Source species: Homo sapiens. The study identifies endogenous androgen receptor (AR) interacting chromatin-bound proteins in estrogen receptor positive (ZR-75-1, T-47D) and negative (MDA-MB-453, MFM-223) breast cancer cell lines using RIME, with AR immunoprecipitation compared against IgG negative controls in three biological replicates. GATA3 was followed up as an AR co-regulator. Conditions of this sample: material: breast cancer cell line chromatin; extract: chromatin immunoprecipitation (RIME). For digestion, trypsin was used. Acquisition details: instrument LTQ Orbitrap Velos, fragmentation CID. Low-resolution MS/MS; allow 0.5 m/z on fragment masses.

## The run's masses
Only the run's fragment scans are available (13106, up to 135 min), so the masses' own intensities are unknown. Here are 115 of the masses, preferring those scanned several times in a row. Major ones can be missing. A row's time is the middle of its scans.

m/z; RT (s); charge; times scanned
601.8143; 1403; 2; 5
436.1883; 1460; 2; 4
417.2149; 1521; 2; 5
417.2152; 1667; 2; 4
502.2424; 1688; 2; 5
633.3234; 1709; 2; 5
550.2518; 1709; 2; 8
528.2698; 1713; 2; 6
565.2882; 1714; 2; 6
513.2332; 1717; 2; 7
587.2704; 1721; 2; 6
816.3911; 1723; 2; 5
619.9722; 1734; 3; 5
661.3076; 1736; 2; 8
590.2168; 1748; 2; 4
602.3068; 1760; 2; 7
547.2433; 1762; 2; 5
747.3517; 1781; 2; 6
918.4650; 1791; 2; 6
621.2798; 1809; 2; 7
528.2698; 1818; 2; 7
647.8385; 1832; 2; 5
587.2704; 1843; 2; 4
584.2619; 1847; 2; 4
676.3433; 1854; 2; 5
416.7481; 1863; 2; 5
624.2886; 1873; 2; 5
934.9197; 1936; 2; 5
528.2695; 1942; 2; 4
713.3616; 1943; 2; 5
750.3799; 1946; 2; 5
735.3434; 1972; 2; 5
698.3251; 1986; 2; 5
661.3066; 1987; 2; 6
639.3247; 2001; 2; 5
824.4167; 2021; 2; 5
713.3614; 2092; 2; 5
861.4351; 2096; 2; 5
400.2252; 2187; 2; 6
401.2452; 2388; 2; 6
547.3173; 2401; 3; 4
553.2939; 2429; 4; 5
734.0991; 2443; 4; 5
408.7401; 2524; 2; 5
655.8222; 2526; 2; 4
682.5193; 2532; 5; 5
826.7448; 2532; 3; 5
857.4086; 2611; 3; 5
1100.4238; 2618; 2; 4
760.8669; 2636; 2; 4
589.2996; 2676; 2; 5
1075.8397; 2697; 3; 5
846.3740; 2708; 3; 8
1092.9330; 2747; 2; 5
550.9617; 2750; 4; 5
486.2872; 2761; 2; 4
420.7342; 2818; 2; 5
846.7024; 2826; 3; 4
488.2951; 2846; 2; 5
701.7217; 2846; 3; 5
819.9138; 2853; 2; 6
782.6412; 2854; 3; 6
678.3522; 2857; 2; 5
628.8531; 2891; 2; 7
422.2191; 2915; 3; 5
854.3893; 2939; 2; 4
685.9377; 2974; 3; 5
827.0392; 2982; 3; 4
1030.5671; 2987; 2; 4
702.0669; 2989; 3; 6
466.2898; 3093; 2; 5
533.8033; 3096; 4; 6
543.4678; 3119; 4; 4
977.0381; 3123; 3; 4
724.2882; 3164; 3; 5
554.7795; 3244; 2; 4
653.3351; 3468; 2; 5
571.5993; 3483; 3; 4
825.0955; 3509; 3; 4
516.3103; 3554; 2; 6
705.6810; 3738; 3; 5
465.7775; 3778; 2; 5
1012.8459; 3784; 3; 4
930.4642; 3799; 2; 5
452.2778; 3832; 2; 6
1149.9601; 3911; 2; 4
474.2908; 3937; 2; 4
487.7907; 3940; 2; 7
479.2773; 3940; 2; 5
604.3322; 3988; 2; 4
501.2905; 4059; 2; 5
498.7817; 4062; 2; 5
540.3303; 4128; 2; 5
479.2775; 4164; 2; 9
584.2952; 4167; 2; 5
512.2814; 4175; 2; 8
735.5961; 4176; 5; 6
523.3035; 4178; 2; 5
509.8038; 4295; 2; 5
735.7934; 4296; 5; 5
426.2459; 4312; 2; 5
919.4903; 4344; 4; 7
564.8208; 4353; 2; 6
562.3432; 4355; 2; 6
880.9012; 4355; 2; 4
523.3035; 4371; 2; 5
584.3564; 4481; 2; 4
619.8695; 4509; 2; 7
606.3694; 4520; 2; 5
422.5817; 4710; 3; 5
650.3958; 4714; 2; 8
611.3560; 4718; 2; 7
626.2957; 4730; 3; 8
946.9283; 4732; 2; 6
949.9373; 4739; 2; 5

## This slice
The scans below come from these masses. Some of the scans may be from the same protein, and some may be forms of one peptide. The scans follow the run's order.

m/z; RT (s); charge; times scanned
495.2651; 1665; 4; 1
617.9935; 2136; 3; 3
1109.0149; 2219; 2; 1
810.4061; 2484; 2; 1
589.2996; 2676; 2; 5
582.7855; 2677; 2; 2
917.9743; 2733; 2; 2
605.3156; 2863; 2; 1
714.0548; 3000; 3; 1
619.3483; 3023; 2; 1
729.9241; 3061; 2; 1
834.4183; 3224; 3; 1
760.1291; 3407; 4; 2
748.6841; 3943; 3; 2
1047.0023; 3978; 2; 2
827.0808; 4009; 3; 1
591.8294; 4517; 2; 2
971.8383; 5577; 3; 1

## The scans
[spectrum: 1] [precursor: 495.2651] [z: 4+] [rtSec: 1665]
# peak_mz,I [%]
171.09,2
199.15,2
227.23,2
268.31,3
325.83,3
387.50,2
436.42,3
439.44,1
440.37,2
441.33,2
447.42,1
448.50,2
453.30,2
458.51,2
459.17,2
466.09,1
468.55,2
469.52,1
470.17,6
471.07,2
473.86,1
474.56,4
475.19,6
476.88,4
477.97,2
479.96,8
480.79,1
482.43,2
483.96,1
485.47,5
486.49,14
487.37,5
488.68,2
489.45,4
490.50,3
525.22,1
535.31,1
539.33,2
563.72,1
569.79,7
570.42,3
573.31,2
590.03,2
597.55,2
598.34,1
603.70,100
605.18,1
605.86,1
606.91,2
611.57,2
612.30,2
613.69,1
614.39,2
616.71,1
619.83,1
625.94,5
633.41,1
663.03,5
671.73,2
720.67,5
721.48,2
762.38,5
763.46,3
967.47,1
Hits:
  AVLLGATFLIDYMFFEK (highly likely)
From: Phospholipid scramblase 3 (PLSCR3, Q9NRY6)
Identified fragments: 436.42 b5-18, 570.42 y4, 603.70 y9(2+)

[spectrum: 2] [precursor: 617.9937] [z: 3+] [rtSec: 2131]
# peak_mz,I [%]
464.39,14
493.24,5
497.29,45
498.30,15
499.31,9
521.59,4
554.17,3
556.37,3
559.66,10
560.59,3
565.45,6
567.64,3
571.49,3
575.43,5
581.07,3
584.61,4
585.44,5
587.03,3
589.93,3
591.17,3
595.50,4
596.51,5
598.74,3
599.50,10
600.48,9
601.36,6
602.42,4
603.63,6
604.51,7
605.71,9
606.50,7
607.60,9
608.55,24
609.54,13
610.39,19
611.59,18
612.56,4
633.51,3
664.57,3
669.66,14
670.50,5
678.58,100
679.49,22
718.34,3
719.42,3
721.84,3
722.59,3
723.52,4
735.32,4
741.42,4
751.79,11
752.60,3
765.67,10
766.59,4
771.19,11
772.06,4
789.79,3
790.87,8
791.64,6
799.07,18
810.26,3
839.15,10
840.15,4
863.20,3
Hits:
  QRQEVGSEAGSLLPQPR (almost certain)
From: Transcription factor AP-2-beta (TFAP2B, Q92481)
Identified fragments: 497.29 y4, 498.30 y4 M+1, 610.39 y5, 678.58 b13(2+), 723.52 y6

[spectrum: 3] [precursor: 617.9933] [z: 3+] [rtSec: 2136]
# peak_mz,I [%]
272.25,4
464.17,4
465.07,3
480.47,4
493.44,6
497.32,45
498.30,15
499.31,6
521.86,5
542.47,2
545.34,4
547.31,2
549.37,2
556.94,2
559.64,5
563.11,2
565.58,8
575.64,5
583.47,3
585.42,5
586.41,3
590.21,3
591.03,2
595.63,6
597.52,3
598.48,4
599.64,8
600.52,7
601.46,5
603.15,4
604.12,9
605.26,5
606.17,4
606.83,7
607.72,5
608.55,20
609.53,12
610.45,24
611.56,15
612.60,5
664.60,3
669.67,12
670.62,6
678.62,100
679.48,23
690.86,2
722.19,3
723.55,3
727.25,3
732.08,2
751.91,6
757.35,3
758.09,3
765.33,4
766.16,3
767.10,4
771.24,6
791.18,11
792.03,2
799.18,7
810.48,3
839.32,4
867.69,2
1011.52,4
The same precursor as scan 2 and at about the same time. The peaks in common include that scan's b13(2+), y4, y5 and y6.
Hits:
  QRQEVGSEAGSLLPQPR (almost certain)
From: Transcription factor AP-2-beta (TFAP2B, Q92481)
Identified fragments: 272.25 y2, 497.32 y4, 498.30 y4 M+1, 565.58 b11(2+), 610.45 y5, 678.62 b13(2+), 723.55 y6, 791.18 b15(2+), 810.48 y7

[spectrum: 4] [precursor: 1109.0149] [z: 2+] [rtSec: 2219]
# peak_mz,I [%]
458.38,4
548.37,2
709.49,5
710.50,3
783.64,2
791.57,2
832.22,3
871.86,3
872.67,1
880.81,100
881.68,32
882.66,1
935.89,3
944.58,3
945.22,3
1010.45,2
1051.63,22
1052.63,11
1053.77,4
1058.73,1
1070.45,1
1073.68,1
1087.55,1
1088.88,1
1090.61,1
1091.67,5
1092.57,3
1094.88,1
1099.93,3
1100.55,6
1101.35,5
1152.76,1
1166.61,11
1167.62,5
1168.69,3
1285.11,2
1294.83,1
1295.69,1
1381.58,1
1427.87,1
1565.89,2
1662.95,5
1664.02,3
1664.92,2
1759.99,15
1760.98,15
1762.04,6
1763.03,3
Hits:
  TPMQPPPSSQDPYGSVSQASR (almost certain)
From: Histone-lysine N-methyltransferase 2C (KMT2C, Q8NEZ4)
Identified fragments: 458.38 b4, 548.37 y5, 783.64 y15(2+), 791.57 y8, 832.22 y16(2+), 880.81 y17(2+), 944.58 y18(2+), 1051.63 y10 or b10, 1166.61 b11 or y11, 1662.95 y16, 1664.02 y16 M+1, 1759.99 y17, 1760.98 y17 M+1

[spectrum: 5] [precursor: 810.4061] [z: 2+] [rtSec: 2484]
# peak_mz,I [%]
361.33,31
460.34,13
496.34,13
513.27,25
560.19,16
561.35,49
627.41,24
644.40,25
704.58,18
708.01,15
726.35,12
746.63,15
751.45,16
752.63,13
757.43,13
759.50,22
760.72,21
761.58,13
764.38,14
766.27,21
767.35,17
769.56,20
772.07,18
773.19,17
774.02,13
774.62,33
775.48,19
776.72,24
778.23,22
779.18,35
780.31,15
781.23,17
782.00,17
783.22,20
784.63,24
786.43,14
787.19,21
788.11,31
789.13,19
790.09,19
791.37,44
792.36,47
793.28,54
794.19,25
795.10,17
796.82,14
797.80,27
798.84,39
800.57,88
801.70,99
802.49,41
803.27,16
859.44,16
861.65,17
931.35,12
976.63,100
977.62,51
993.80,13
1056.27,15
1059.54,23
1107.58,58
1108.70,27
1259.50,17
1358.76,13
Hits:
  VLDNAMN(deam)SNVTVVSR (highly likely)
From: Histone-lysine N-methyltransferase 2C (KMT2C, Q8NEZ4)
Identified fragments: 361.33 y3, 460.34 y4, 496.34 b5-17, 513.27 b5, 561.35 y5, 627.41 b6-17, 644.40 b6, 704.58 y13(2+), 759.50 b7, 774.62 y7, 775.48 y7 M+1, 801.70 precursor-18(2+), 861.65 y8, 976.63 y9, 977.62 y9 M+1, 1059.54 b10, 1107.58 y10, 1108.70 y10 M+1, 1358.76 b13

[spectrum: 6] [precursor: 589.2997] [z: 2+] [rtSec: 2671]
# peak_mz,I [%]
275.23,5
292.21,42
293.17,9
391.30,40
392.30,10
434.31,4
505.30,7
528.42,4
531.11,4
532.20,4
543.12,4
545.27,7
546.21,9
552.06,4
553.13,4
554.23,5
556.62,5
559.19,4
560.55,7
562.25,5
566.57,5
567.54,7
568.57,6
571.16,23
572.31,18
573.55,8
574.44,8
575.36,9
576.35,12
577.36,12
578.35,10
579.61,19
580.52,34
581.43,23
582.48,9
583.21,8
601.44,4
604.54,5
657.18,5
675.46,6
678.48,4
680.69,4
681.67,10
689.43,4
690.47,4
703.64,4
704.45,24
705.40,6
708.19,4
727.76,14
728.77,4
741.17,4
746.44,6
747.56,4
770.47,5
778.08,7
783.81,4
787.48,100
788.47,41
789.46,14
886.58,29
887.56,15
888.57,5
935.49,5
Hits:
  YQVPLPDSMK (highly likely)
From: Trans-acting T-cell-specific transcription factor GATA-3 (GATA3, P23771)
Identified fragments: 275.23 b2-17, 292.21 b2, 391.30 b3, 392.30 b3 M+1, 577.36 y5, 580.52 precursor-18(2+), 601.44 b5, 770.47 y7-17, 787.48 y7, 788.47 y7 M+1, 886.58 y8, 887.56 y8 M+1

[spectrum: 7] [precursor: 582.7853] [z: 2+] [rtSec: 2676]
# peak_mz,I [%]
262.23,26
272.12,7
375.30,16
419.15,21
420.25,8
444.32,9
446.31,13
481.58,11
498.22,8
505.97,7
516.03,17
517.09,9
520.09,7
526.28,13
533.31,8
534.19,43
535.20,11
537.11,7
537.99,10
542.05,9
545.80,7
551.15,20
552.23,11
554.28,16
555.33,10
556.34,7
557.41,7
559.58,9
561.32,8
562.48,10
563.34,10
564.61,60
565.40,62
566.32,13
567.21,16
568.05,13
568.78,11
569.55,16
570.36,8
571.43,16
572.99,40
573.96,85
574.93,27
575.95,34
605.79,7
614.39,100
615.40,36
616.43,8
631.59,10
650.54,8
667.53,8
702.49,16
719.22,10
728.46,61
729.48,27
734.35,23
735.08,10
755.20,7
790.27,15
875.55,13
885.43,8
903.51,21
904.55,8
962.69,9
Hits:
  N(deam)SSFNPAALSR (almost certain)
From: Trans-acting T-cell-specific transcription factor GATA-3 (GATA3, P23771)
Identified fragments: 262.23 y2, 272.12 b3-18, 375.30 y3, 419.15 b4-18, 446.31 y4, 533.31 b5-18, 534.19 b5-17, 535.20 b5-17 M+1, 551.15 b5, 573.96 precursor-18(2+), 614.39 y6, 615.40 y6 M+1, 728.46 y7, 729.48 y7 M+1, 875.55 y8, 885.43 b9-18, 903.51 b9, 904.55 b9 M+1, 962.69 y9

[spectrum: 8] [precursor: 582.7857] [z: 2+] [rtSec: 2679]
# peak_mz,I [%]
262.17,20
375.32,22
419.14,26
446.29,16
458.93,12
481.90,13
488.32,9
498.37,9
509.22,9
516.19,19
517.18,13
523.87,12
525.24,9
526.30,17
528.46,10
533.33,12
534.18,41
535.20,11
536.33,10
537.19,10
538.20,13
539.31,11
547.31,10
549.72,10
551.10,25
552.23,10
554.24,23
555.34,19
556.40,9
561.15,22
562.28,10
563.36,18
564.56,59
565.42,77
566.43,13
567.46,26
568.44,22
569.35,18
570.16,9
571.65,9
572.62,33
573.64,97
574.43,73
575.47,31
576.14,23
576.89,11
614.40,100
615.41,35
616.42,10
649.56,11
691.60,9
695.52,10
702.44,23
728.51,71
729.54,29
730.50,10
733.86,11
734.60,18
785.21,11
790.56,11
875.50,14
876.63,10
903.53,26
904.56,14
The same precursor as scan 7 and at about the same time. Recurring here: that scan's b9, y3, y4, y6, y7 and y8.
Hits:
  N(deam)SSFNPAALSR (almost certain)
From: Trans-acting T-cell-specific transcription factor GATA-3 (GATA3, P23771)
Identified fragments: 262.17 y2 or a3, 375.32 y3, 419.14 b4-18, 446.29 y4, 481.90 y9(2+), 573.64 precursor-18(2+), 614.40 y6, 615.41 y6 M+1, 728.51 y7, 729.54 y7 M+1, 875.50 y8, 876.63 y8 M+1, 903.53 b9, 904.56 b9 M+1

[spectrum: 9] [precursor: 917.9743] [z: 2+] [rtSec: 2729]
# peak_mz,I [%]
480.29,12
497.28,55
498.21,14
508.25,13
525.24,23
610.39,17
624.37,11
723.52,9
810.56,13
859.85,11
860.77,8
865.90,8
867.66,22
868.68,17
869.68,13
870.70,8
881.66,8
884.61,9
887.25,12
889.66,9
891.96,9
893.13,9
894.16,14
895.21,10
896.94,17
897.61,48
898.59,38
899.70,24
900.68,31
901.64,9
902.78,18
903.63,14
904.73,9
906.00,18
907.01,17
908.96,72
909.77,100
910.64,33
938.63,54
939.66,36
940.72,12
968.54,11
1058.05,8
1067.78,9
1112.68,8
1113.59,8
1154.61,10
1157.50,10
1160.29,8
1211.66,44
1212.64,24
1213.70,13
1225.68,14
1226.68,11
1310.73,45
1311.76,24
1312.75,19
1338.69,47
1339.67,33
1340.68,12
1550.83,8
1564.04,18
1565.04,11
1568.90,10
Compared with scan 3, this peptide measures about 17.02 Da lighter. Recurring here: that scan's y4, y5, y6 and y7.
Hits:
  (pyro)-QRQEVGSEAGSLLPQPR (almost certain)
From: Transcription factor AP-2-beta (TFAP2B, Q92481)
Identified fragments: 480.29 y4-17, 497.28 y4, 498.21 y4 M+1, 508.25 b4-17, 525.24 b4, 610.39 y5, 624.37 b5, 723.52 y6, 810.56 y7, 867.66 y8, 897.61 b8, 908.96 precursor-18(2+), 938.63 y9, 939.66 y9 M+1, 968.54 b9, 1154.61 y11, 1211.66 y12, 1212.64 y12 M+1, 1225.68 b12, 1226.68 b12 M+1, 1310.73 y13, 1311.76 y13 M+1, 1338.69 b13, 1339.67 b13 M+1, 1550.83 y15-17

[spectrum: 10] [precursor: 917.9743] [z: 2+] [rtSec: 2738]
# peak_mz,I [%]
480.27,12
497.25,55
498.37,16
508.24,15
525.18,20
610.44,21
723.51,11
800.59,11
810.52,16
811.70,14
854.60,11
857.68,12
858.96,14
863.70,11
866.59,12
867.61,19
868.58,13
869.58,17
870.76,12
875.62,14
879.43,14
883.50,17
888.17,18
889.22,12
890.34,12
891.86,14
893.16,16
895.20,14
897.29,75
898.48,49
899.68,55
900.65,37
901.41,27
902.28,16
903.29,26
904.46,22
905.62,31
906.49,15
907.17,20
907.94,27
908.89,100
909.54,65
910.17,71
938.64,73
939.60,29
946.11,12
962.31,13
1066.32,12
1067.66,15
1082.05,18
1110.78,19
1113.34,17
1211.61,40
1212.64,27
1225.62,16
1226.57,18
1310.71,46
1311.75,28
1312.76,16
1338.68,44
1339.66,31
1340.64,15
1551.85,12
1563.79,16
Same precursor as scan 9 and at about the same time. The peaks in common include scan 9's y4, y5, y6, y7, y8, y9, y12 and y13.
Hits:
  (pyro)-QRQEVGSEAGSLLPQPR (almost certain)
From: Transcription factor AP-2-beta (TFAP2B, Q92481)
Identified fragments: 480.27 y4-17, 497.25 y4, 498.37 y4 M+1, 508.24 b4-17, 525.18 b4, 610.44 y5, 723.51 y6, 810.52 y7, 867.61 y8, 868.58 y8 M+1, 879.43 b8-18, 897.29 b8, 898.48 b8 M+1, 908.89 precursor-18(2+), 938.64 y9, 939.60 y9 M+1, 1067.66 y10, 1211.61 y12, 1212.64 y12 M+1, 1225.62 b12, 1310.71 y13, 1311.75 y13 M+1, 1338.68 b13, 1339.66 b13 M+1, 1563.79 b15

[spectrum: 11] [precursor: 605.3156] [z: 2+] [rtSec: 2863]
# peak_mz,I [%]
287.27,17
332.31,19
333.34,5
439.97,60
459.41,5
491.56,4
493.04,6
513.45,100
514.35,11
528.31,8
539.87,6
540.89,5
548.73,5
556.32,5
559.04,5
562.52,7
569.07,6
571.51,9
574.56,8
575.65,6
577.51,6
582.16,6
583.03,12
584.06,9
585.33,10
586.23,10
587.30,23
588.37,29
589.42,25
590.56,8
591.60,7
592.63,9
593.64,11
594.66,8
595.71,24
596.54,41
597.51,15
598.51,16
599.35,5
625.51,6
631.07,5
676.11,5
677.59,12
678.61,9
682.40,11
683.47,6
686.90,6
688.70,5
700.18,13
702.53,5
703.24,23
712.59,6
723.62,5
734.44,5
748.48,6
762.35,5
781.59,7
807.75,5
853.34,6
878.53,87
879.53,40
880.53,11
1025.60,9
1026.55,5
Hits:
  ALFPVGYEASR (almost certain)
From: Histone-lysine N-methyltransferase 2C (KMT2C, Q8NEZ4)
Identified fragments: 332.31 b3, 439.97 y8(2+), 513.45 y9(2+), 528.31 b5, 585.33 b6, 596.54 precursor-18(2+), 625.51 y5, 682.40 y6, 683.47 y6 M+1, 748.48 b7, 781.59 y7, 878.53 y8, 879.53 y8 M+1, 1025.60 y9, 1026.55 y9 M+1

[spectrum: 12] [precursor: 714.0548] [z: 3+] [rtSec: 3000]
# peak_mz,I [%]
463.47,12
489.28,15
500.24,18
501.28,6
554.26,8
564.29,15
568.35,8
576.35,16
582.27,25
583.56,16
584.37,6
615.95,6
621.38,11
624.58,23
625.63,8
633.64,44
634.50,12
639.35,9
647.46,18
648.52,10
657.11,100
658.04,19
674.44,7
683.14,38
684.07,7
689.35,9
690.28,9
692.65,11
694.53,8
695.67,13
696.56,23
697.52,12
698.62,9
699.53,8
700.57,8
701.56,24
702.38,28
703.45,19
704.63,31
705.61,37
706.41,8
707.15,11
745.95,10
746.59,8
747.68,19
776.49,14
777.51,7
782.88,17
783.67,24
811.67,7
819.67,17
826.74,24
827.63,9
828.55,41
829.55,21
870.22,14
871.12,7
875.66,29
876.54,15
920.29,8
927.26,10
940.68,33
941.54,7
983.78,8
Hits:
  QR(me2)LPFSAPPGSVVEASSNLR (more likely than not)
From: Histone-lysine N-methyltransferase 2C (KMT2C, Q8NEZ4), if the peptide is right
Identified fragments: 463.47 b8(2+), 489.28 y4, 576.35 y5, 633.64 b12(2+), 647.46 y6, 657.11 y13(2+), 683.14 b13(2+), 692.65 y14(2+), 747.68 b14(2+), 776.49 y7, 777.51 y7 M+1, 811.67 b7-17, 826.74 b16(2+), 828.55 b7, 829.55 b7 M+1, 870.22 b17(2+), 875.66 y8, 876.54 y8 M+1, 927.26 b18(2+), 983.78 b19(2+)

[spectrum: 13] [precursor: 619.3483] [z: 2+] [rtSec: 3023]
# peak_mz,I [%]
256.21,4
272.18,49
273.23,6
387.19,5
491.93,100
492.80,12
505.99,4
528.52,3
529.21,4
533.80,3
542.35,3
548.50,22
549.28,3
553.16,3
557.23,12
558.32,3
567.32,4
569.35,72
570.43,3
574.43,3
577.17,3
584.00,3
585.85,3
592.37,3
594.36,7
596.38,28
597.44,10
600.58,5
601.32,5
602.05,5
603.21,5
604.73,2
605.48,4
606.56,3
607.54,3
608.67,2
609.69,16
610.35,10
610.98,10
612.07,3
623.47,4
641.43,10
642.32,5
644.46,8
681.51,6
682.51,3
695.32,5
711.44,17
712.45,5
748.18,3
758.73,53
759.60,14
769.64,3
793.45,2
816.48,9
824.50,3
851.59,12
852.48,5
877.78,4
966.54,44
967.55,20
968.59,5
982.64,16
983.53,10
Hits:
  AALPQLSGLDPR (almost certain)
From: Transcription factor AP-2-beta (TFAP2B, Q92481)
Identified fragments: 256.21 b3, 272.18 y2, 387.19 y3, 491.93 y9(2+), 548.50 y10(2+), 557.23 y5, 558.32 y5 M+1, 594.36 b6, 610.35 precursor-18(2+), 644.46 y6, 681.51 b7, 682.51 b7 M+1, 851.59 b9, 852.48 b9 M+1, 966.54 b10, 967.55 b10 M+1, 982.64 y9, 983.53 y9 M+1

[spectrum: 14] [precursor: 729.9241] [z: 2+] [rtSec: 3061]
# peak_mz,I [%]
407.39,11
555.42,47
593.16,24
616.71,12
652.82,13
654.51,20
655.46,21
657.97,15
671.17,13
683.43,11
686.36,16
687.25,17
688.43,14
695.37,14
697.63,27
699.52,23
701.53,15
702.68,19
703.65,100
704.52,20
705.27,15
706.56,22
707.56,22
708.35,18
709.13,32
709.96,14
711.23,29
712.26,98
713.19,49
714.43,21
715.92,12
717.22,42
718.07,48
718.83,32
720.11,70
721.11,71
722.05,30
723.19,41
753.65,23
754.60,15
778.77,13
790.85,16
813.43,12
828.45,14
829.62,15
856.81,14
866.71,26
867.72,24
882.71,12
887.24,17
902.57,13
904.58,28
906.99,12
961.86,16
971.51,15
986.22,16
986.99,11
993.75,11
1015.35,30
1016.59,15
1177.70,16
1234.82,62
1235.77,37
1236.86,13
Hits:
  SHGPDVIVVGPLLR (almost certain)
From: Zinc finger transcription factor Trps1 (TRPS1, Q9UHF7)
Identified fragments: 555.42 y5, 654.51 y6, 706.56 b7, 721.11 precursor-18(2+), 753.65 y7, 866.71 y8, 904.58 b9, 1177.70 y11, 1234.82 y12, 1235.77 y12 M+1

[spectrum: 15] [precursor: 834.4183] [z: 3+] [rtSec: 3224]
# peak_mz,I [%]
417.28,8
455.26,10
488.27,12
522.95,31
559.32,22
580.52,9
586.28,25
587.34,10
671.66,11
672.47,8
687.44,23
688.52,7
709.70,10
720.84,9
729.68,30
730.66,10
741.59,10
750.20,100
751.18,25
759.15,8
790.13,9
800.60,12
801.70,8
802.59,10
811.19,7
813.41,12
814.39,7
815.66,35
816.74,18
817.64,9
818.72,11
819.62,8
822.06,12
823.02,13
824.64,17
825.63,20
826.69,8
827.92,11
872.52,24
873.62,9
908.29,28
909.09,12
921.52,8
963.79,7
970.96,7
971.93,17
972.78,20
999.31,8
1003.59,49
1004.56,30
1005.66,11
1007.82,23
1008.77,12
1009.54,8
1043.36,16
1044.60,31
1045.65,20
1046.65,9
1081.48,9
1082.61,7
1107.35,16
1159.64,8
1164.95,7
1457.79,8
Hits:
  SSMTRPVLMPNQDPFLQAAQNR (almost certain)
From: Histone-lysine N-methyltransferase 2C (KMT2C, Q8NEZ4)
Identified fragments: 417.28 y3, 488.27 y4, 522.95 y9(2+), 559.32 y5, 580.52 y10(2+), 687.44 y6, 688.52 y6 M+1, 729.68 b13(2+), 750.20 y13(2+), 800.60 y7, 815.66 y14(2+), 872.52 b8, 873.62 b8 M+1, 908.29 b16(2+), 921.52 y16(2+), 971.93 b17(2+), 1003.59 b9, 1004.56 b9 M+1, 1007.82 b18(2+), 1043.36 b19(2+), 1044.60 y9, 1045.65 y9 M+1, 1107.35 b20(2+), 1159.64 y10, 1457.79 b13

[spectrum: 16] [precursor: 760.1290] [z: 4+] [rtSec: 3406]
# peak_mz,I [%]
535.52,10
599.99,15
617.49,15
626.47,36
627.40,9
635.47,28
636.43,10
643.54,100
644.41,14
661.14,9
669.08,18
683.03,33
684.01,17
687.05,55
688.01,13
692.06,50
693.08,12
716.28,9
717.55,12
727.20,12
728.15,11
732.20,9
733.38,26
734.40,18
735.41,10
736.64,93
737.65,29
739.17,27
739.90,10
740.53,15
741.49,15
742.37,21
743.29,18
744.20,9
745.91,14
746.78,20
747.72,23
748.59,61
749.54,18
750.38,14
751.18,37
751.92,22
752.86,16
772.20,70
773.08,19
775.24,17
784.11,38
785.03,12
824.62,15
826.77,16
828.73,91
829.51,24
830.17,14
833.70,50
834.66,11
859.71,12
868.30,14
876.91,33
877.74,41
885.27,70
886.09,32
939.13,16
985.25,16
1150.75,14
Hits:
  SHPSESLDTDSLLIAVSSQHTVNTELEK (highly likely)
From: Histone-lysine N-methyltransferase 2C (KMT2C, Q8NEZ4)
Identified fragments: 635.47 b12(2+), 643.54 y11(2+), 687.05 y12(2+), 692.06 b13(2+), 733.38 y6, 748.59 b14(2+), 772.20 y14(2+), 784.11 b15(2+), 828.73 y15(2+), 833.70 b16(2+), 876.91 b17(2+), 885.27 y16(2+), 985.25 y18(2+), 1150.75 y21(2+)

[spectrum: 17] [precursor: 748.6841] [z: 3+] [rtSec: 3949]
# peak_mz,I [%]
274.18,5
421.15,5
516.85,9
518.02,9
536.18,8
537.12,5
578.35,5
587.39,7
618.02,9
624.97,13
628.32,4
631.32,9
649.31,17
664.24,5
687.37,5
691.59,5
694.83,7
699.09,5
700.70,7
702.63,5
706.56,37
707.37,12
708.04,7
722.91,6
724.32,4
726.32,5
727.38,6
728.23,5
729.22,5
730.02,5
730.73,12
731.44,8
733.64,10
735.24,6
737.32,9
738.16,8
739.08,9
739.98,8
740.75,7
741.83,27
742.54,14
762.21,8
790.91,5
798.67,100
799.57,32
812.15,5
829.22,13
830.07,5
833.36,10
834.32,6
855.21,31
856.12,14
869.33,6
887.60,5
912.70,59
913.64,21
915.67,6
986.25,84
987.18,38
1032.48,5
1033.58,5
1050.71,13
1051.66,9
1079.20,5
Hits:
  SGEFDIIAYTDPELDMGDKK (almost certain)
From: Histone-lysine N-methyltransferase 2C (KMT2C, Q8NEZ4)
Identified fragments: 274.18 b3, 421.15 b4, 516.85 y9(2+), 536.18 b5, 578.35 y5, 624.97 y11(2+), 631.32 b6-18, 649.31 b6, 706.56 y12(2+), 741.83 y13(2+), 798.67 y14(2+), 833.36 b8, 834.32 b8 M+1, 855.21 y15(2+), 912.70 y16(2+), 986.25 y17(2+), 1032.48 y9, 1050.71 y18(2+), 1079.20 y19(2+)

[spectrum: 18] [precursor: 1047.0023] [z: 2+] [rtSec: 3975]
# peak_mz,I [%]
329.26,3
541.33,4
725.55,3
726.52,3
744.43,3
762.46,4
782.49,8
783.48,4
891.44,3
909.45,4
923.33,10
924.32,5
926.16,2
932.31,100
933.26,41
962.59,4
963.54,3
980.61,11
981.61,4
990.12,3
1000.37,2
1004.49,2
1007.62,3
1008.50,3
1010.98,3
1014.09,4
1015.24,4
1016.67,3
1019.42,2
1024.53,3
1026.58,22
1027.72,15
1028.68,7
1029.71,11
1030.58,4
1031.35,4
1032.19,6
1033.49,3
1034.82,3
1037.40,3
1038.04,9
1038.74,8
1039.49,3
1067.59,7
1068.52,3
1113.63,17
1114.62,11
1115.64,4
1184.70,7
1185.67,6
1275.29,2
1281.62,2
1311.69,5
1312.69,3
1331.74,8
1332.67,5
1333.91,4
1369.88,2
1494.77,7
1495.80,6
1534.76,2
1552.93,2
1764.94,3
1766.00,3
Hits:
  TEPGTLYFASPFGPSPN(deam)GPR (highly likely)
From: Histone-lysine N-methyltransferase 2C (KMT2C, Q8NEZ4)
Identified fragments: 329.26 y3, 541.33 y5, 725.55 y7, 744.43 b7-18, 762.46 b7, 782.49 y8, 783.48 y8 M+1, 891.44 b8-18, 909.45 b8, 923.33 y18-18(2+), 932.31 y18(2+), 962.59 b9-18, 980.61 b9, 981.61 b9 M+1, 1026.58 y10, 1027.72 y10 M+1, 1038.04 precursor-18(2+), 1067.59 b10, 1068.52 b10 M+1, 1113.63 y11, 1114.62 y11 M+1, 1184.70 y12, 1185.67 y12 M+1, 1311.69 b12, 1312.69 b12 M+1, 1331.74 y13, 1332.67 y13 M+1, 1494.77 y14, 1495.80 y14 M+1, 1534.76 b15-18, 1552.93 b15, 1764.94 b17

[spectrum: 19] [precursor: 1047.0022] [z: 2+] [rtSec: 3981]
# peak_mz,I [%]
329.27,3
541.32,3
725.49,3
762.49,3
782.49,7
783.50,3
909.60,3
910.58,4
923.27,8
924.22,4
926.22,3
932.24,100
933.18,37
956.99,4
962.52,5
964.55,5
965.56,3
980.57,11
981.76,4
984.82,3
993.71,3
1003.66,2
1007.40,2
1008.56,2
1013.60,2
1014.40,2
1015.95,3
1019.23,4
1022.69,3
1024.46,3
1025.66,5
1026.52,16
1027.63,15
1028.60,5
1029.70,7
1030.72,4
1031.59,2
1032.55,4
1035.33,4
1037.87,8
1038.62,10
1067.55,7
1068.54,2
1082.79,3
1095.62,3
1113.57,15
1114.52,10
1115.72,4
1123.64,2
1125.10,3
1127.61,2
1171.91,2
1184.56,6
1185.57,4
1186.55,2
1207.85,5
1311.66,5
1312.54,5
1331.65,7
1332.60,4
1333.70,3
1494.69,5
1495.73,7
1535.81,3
Same precursor as scan 18 and at about the same time. The peaks in common include scan 18's y7, y8, y10, y11, y12, y13, y14 and y18(2+).
Hits:
  TEPGTLYFASPFGPSPN(deam)GPR (highly likely)
From: Histone-lysine N-methyltransferase 2C (KMT2C, Q8NEZ4)
Identified fragments: 329.27 y3, 541.32 y5, 725.49 y7, 762.49 b7, 782.49 y8, 783.50 y8 M+1, 909.60 b8, 932.24 y18(2+), 962.52 b9-18, 980.57 b9, 981.76 b9 M+1, 1026.52 y10, 1037.87 precursor-18(2+), 1067.55 b10, 1068.54 b10 M+1, 1095.62 y11-18, 1113.57 y11, 1114.52 y11 M+1, 1184.56 y12, 1185.57 y12 M+1, 1311.66 b12, 1331.65 y13, 1332.60 y13 M+1, 1494.69 y14

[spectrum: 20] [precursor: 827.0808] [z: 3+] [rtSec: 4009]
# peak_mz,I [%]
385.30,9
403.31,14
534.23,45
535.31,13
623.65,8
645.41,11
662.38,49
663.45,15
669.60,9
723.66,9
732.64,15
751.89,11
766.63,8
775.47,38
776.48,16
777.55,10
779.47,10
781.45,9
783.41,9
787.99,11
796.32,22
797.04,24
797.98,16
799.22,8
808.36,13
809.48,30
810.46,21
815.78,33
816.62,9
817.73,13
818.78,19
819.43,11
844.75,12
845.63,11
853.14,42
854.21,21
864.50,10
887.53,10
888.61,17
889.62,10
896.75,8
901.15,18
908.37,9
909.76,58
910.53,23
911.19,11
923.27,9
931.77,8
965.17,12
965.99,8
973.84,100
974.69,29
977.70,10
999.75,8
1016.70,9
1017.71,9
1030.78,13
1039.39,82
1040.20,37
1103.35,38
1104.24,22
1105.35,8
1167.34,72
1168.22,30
Hits:
  KQYEEWLQETQQLLQMQQK (almost certain)
From: Histone-lysine N-methyltransferase 2C (KMT2C, Q8NEZ4)
Identified fragments: 385.30 y3-18, 403.31 y3, 534.23 y4, 535.31 y4 M+1, 623.65 y10(2+), 662.38 y5, 663.45 y5 M+1, 732.64 b11(2+), 751.89 y12(2+), 775.47 y6, 776.48 y6 M+1, 796.32 b12(2+), 808.36 y13(2+), 853.14 b13(2+), 864.50 b6, 888.61 y7, 889.62 y7 M+1, 909.76 b14(2+), 973.84 b15(2+), 977.70 b7, 1016.70 y8, 1039.39 b16(2+), 1103.35 b17(2+), 1167.34 b18(2+)

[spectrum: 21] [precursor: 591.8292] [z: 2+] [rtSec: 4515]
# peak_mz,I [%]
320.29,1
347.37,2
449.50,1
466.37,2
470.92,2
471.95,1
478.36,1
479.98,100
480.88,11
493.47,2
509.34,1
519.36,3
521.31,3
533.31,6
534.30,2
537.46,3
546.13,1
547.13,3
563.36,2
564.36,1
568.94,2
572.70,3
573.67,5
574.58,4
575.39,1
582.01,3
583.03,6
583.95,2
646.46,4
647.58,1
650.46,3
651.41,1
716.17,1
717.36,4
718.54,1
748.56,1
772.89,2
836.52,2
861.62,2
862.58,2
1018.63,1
Hits:
  (pyro)-QLPGSAIWSIK (almost certain)
From: Histone-lysine N-methyltransferase 2C (KMT2C, Q8NEZ4)
Identified fragments: 470.92 y9-18(2+), 479.98 y9(2+), 519.36 b6-18, 533.31 y4, 534.30 y4 M+1, 537.46 b6, 583.03 precursor-18(2+), 646.46 y5, 647.58 y5 M+1, 650.46 b7, 651.41 b7 M+1, 717.36 y6, 718.54 y6 M+1, 836.52 b8

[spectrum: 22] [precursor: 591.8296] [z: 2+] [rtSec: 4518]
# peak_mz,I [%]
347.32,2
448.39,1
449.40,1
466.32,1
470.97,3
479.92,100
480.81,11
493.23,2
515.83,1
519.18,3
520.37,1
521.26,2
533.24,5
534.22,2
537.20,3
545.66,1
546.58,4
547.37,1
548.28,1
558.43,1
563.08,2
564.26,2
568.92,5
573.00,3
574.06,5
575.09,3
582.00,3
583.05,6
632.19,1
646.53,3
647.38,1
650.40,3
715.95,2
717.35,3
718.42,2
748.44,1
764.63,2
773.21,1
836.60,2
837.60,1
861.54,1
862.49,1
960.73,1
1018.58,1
The same precursor as scan 21 and at about the same time. The peaks in common include that scan's b6, b7, b8, y4, y5, y6 and y9(2+).
Hits:
  (pyro)-QLPGSAIWSIK (almost certain)
From: Histone-lysine N-methyltransferase 2C (KMT2C, Q8NEZ4)
Identified fragments: 347.32 y3, 479.92 y9(2+), 519.18 b6-18, 533.24 y4, 534.22 y4 M+1, 537.20 b6, 583.05 precursor-18(2+), 646.53 y5, 647.38 y5 M+1, 650.40 b7, 717.35 y6, 718.42 y6 M+1, 836.60 b8, 837.60 b8 M+1

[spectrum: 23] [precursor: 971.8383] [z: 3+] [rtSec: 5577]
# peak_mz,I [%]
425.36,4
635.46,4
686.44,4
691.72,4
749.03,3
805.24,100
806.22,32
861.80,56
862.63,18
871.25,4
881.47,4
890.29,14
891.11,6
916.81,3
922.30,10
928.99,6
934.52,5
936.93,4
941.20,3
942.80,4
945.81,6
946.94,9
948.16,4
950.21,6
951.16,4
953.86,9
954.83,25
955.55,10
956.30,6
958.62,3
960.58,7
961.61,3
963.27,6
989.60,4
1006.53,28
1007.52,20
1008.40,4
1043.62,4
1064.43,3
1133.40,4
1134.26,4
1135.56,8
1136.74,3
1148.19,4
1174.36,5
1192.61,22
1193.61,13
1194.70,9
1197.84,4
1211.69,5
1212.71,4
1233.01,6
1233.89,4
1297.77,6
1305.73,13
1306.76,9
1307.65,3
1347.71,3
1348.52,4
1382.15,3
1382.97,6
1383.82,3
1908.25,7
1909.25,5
Hits:
  TPILPANVQNYGLNIIGEPFLQAETSN (highly likely)
From: Isoform 6 of Nuclear factor 1 B-type (NFIB, O00712-6)
Identified fragments: 425.36 b4, 805.24 b15(2+), 861.80 b16(2+), 890.29 b17(2+), 934.52 b9, 954.83 b18(2+), 989.60 y9-17, 1006.53 y9, 1007.52 y9 M+1, 1133.40 b21(2+), 1135.56 y10, 1136.74 y10 M+1, 1192.61 y11, 1193.61 y11 M+1, 1211.69 b11, 1212.71 b11 M+1, 1305.73 y12, 1306.76 y12 M+1, 1347.71 b25(2+)

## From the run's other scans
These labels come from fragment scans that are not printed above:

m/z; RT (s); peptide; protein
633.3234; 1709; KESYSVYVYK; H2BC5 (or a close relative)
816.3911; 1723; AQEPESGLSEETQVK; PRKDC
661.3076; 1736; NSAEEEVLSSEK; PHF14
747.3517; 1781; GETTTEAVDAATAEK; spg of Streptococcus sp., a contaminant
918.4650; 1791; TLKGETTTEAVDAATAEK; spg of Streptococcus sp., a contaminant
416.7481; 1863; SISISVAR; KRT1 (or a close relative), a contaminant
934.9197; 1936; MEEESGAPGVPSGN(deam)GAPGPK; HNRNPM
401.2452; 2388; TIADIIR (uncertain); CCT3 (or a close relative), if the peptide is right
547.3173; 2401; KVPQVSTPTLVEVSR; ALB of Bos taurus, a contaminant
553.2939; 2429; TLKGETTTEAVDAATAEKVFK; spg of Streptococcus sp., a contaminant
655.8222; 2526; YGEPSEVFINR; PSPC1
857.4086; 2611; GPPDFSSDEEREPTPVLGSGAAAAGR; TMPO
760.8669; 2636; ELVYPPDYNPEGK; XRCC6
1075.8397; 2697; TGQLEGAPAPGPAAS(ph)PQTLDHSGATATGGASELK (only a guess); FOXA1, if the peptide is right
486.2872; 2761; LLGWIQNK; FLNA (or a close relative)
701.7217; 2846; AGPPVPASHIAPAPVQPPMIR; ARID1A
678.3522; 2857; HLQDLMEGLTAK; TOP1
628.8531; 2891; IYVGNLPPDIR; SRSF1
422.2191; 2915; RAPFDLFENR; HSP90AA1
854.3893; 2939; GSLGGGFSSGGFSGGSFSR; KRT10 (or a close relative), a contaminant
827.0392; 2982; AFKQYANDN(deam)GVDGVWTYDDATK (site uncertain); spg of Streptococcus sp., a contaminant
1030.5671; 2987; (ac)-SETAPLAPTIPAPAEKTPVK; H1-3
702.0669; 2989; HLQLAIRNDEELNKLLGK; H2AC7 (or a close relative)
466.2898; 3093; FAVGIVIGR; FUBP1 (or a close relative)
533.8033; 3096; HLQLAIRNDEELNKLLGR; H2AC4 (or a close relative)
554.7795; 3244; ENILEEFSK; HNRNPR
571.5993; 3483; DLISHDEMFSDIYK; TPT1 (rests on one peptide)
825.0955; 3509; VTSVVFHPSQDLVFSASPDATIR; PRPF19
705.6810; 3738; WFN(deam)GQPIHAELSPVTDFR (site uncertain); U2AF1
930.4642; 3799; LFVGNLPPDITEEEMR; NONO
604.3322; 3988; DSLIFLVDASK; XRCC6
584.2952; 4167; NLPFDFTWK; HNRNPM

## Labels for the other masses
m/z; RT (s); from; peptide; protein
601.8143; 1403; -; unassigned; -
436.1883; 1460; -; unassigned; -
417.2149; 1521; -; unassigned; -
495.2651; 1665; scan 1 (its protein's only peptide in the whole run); AVLLGATFLIDYMFFEK; PLSCR3 (rests on one peptide)
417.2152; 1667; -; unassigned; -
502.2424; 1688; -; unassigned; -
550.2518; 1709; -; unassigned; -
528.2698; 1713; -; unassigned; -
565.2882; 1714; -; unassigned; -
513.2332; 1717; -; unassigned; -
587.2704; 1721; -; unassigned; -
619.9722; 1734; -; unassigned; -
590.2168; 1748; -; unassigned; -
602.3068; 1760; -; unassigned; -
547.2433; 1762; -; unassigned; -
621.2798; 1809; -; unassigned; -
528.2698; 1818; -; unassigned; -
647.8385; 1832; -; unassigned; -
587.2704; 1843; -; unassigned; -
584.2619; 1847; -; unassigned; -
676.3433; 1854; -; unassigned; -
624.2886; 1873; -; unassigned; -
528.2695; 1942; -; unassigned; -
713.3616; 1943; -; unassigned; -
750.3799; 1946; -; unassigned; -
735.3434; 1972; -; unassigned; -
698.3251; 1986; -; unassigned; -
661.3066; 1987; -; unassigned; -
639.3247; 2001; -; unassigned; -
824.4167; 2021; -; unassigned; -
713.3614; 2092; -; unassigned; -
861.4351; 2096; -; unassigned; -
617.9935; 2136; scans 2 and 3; QRQEVGSEAGSLLPQPR; TFAP2B
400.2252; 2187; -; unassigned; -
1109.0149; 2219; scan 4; TPMQPPPSSQDPYGSVSQASR; KMT2C
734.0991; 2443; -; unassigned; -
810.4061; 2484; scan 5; VLDNAMN(deam)SNVTVVSR; KMT2C
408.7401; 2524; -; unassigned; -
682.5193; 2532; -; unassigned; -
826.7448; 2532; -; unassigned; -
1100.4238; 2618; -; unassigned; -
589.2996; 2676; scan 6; YQVPLPDSMK; GATA3
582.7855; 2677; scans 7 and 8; N(deam)SSFNPAALSR; GATA3
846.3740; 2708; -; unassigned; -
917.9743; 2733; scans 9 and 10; (pyro)-QRQEVGSEAGSLLPQPR; TFAP2B
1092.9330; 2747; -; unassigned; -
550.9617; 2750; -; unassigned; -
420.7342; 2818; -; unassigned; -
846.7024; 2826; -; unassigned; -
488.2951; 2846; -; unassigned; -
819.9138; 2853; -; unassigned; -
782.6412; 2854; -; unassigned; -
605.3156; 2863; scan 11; ALFPVGYEASR; KMT2C
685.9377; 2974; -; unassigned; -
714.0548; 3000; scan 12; QR(me2)LPFSAPPGSVVEASSNLR (uncertain); KMT2C, if the peptide is right
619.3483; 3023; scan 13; AALPQLSGLDPR; TFAP2B
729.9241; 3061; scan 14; SHGPDVIVVGPLLR; TRPS1
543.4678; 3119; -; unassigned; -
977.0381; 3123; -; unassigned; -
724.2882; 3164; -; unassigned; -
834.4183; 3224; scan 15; SSMTRPVLMPNQDPFLQAAQNR; KMT2C
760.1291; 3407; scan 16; SHPSESLDTDSLLIAVSSQHTVNTELEK; KMT2C
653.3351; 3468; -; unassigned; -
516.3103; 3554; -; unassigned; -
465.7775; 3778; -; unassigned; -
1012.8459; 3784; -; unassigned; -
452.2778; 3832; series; probably a PEG-type polymer or detergent, in a series 44.026 Da apart in neutral mass; -
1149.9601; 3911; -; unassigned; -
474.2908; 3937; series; probably a PEG-type polymer or detergent, in a series 44.026 Da apart in neutral mass; -
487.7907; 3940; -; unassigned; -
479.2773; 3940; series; probably a PEG-type polymer or detergent, in a series 44.026 Da apart in neutral mass; -
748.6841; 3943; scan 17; SGEFDIIAYTDPELDMGDKK; KMT2C
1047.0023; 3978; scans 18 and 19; TEPGTLYFASPFGPSPN(deam)GPR; KMT2C
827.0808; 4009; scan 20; KQYEEWLQETQQLLQMQQK; KMT2C
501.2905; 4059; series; probably a PEG-type polymer or detergent, in a series 44.026 Da apart in neutral mass; -
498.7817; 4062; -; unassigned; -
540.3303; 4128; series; probably a PEG-type polymer or detergent, in a series 44.026 Da apart in neutral mass; -
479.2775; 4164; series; probably a PEG-type polymer or detergent, in a series 44.026 Da apart in neutral mass; -
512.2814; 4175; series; probably a PEG-type polymer or detergent, in a series 44.026 Da apart in neutral mass; -
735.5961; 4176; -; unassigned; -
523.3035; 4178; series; probably a PEG-type polymer or detergent, in a series 44.026 Da apart in neutral mass; -
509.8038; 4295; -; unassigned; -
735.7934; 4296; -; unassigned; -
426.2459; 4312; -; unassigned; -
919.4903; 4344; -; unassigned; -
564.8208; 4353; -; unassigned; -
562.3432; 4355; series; probably a PEG-type polymer or detergent, in a series 44.026 Da apart in neutral mass; -
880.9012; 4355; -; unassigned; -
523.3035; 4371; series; probably a PEG-type polymer or detergent, in a series 44.026 Da apart in neutral mass; -
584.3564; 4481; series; probably a PEG-type polymer or detergent, in a series 44.026 Da apart in neutral mass; -
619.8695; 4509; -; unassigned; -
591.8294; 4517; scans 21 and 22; (pyro)-QLPGSAIWSIK; KMT2C
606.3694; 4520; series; probably a PEG-type polymer or detergent, in a series 44.026 Da apart in neutral mass; -
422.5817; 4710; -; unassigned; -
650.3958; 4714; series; probably a PEG-type polymer or detergent, in a series 44.026 Da apart in neutral mass; -
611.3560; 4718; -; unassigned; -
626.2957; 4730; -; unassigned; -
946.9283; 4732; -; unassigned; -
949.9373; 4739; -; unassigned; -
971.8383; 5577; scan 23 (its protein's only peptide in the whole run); TPILPANVQNYGLNIIGEPFLQAETSN; NFIB (rests on one peptide)

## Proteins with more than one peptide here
- Scans 2, 3, 9, 10 and 13: 2 peptides of Transcription factor AP-2-beta (TFAP2B, Q92481). These scans cover residues 110-138 of its 460 residues.
- Scans 4, 5, 11, 15, 16, 17, 18, 19, 20, 21 and 22: 9 peptides of Histone-lysine N-methyltransferase 2C (KMT2C, Q8NEZ4). These scans cover residues 590-617, 873-883, 2045-2065, 2236-2257, 2751-2770, 2964-2978, 3178-3196, 4057-4076 and 4574-4584 of its 4911 residues. Scan 12 may belong here too.
- Scans 6, 7 and 8: 2 peptides of Trans-acting T-cell-specific transcription factor GATA-3 (GATA3, P23771). These scans cover residues 186-195 and 388-398 of its 443 residues.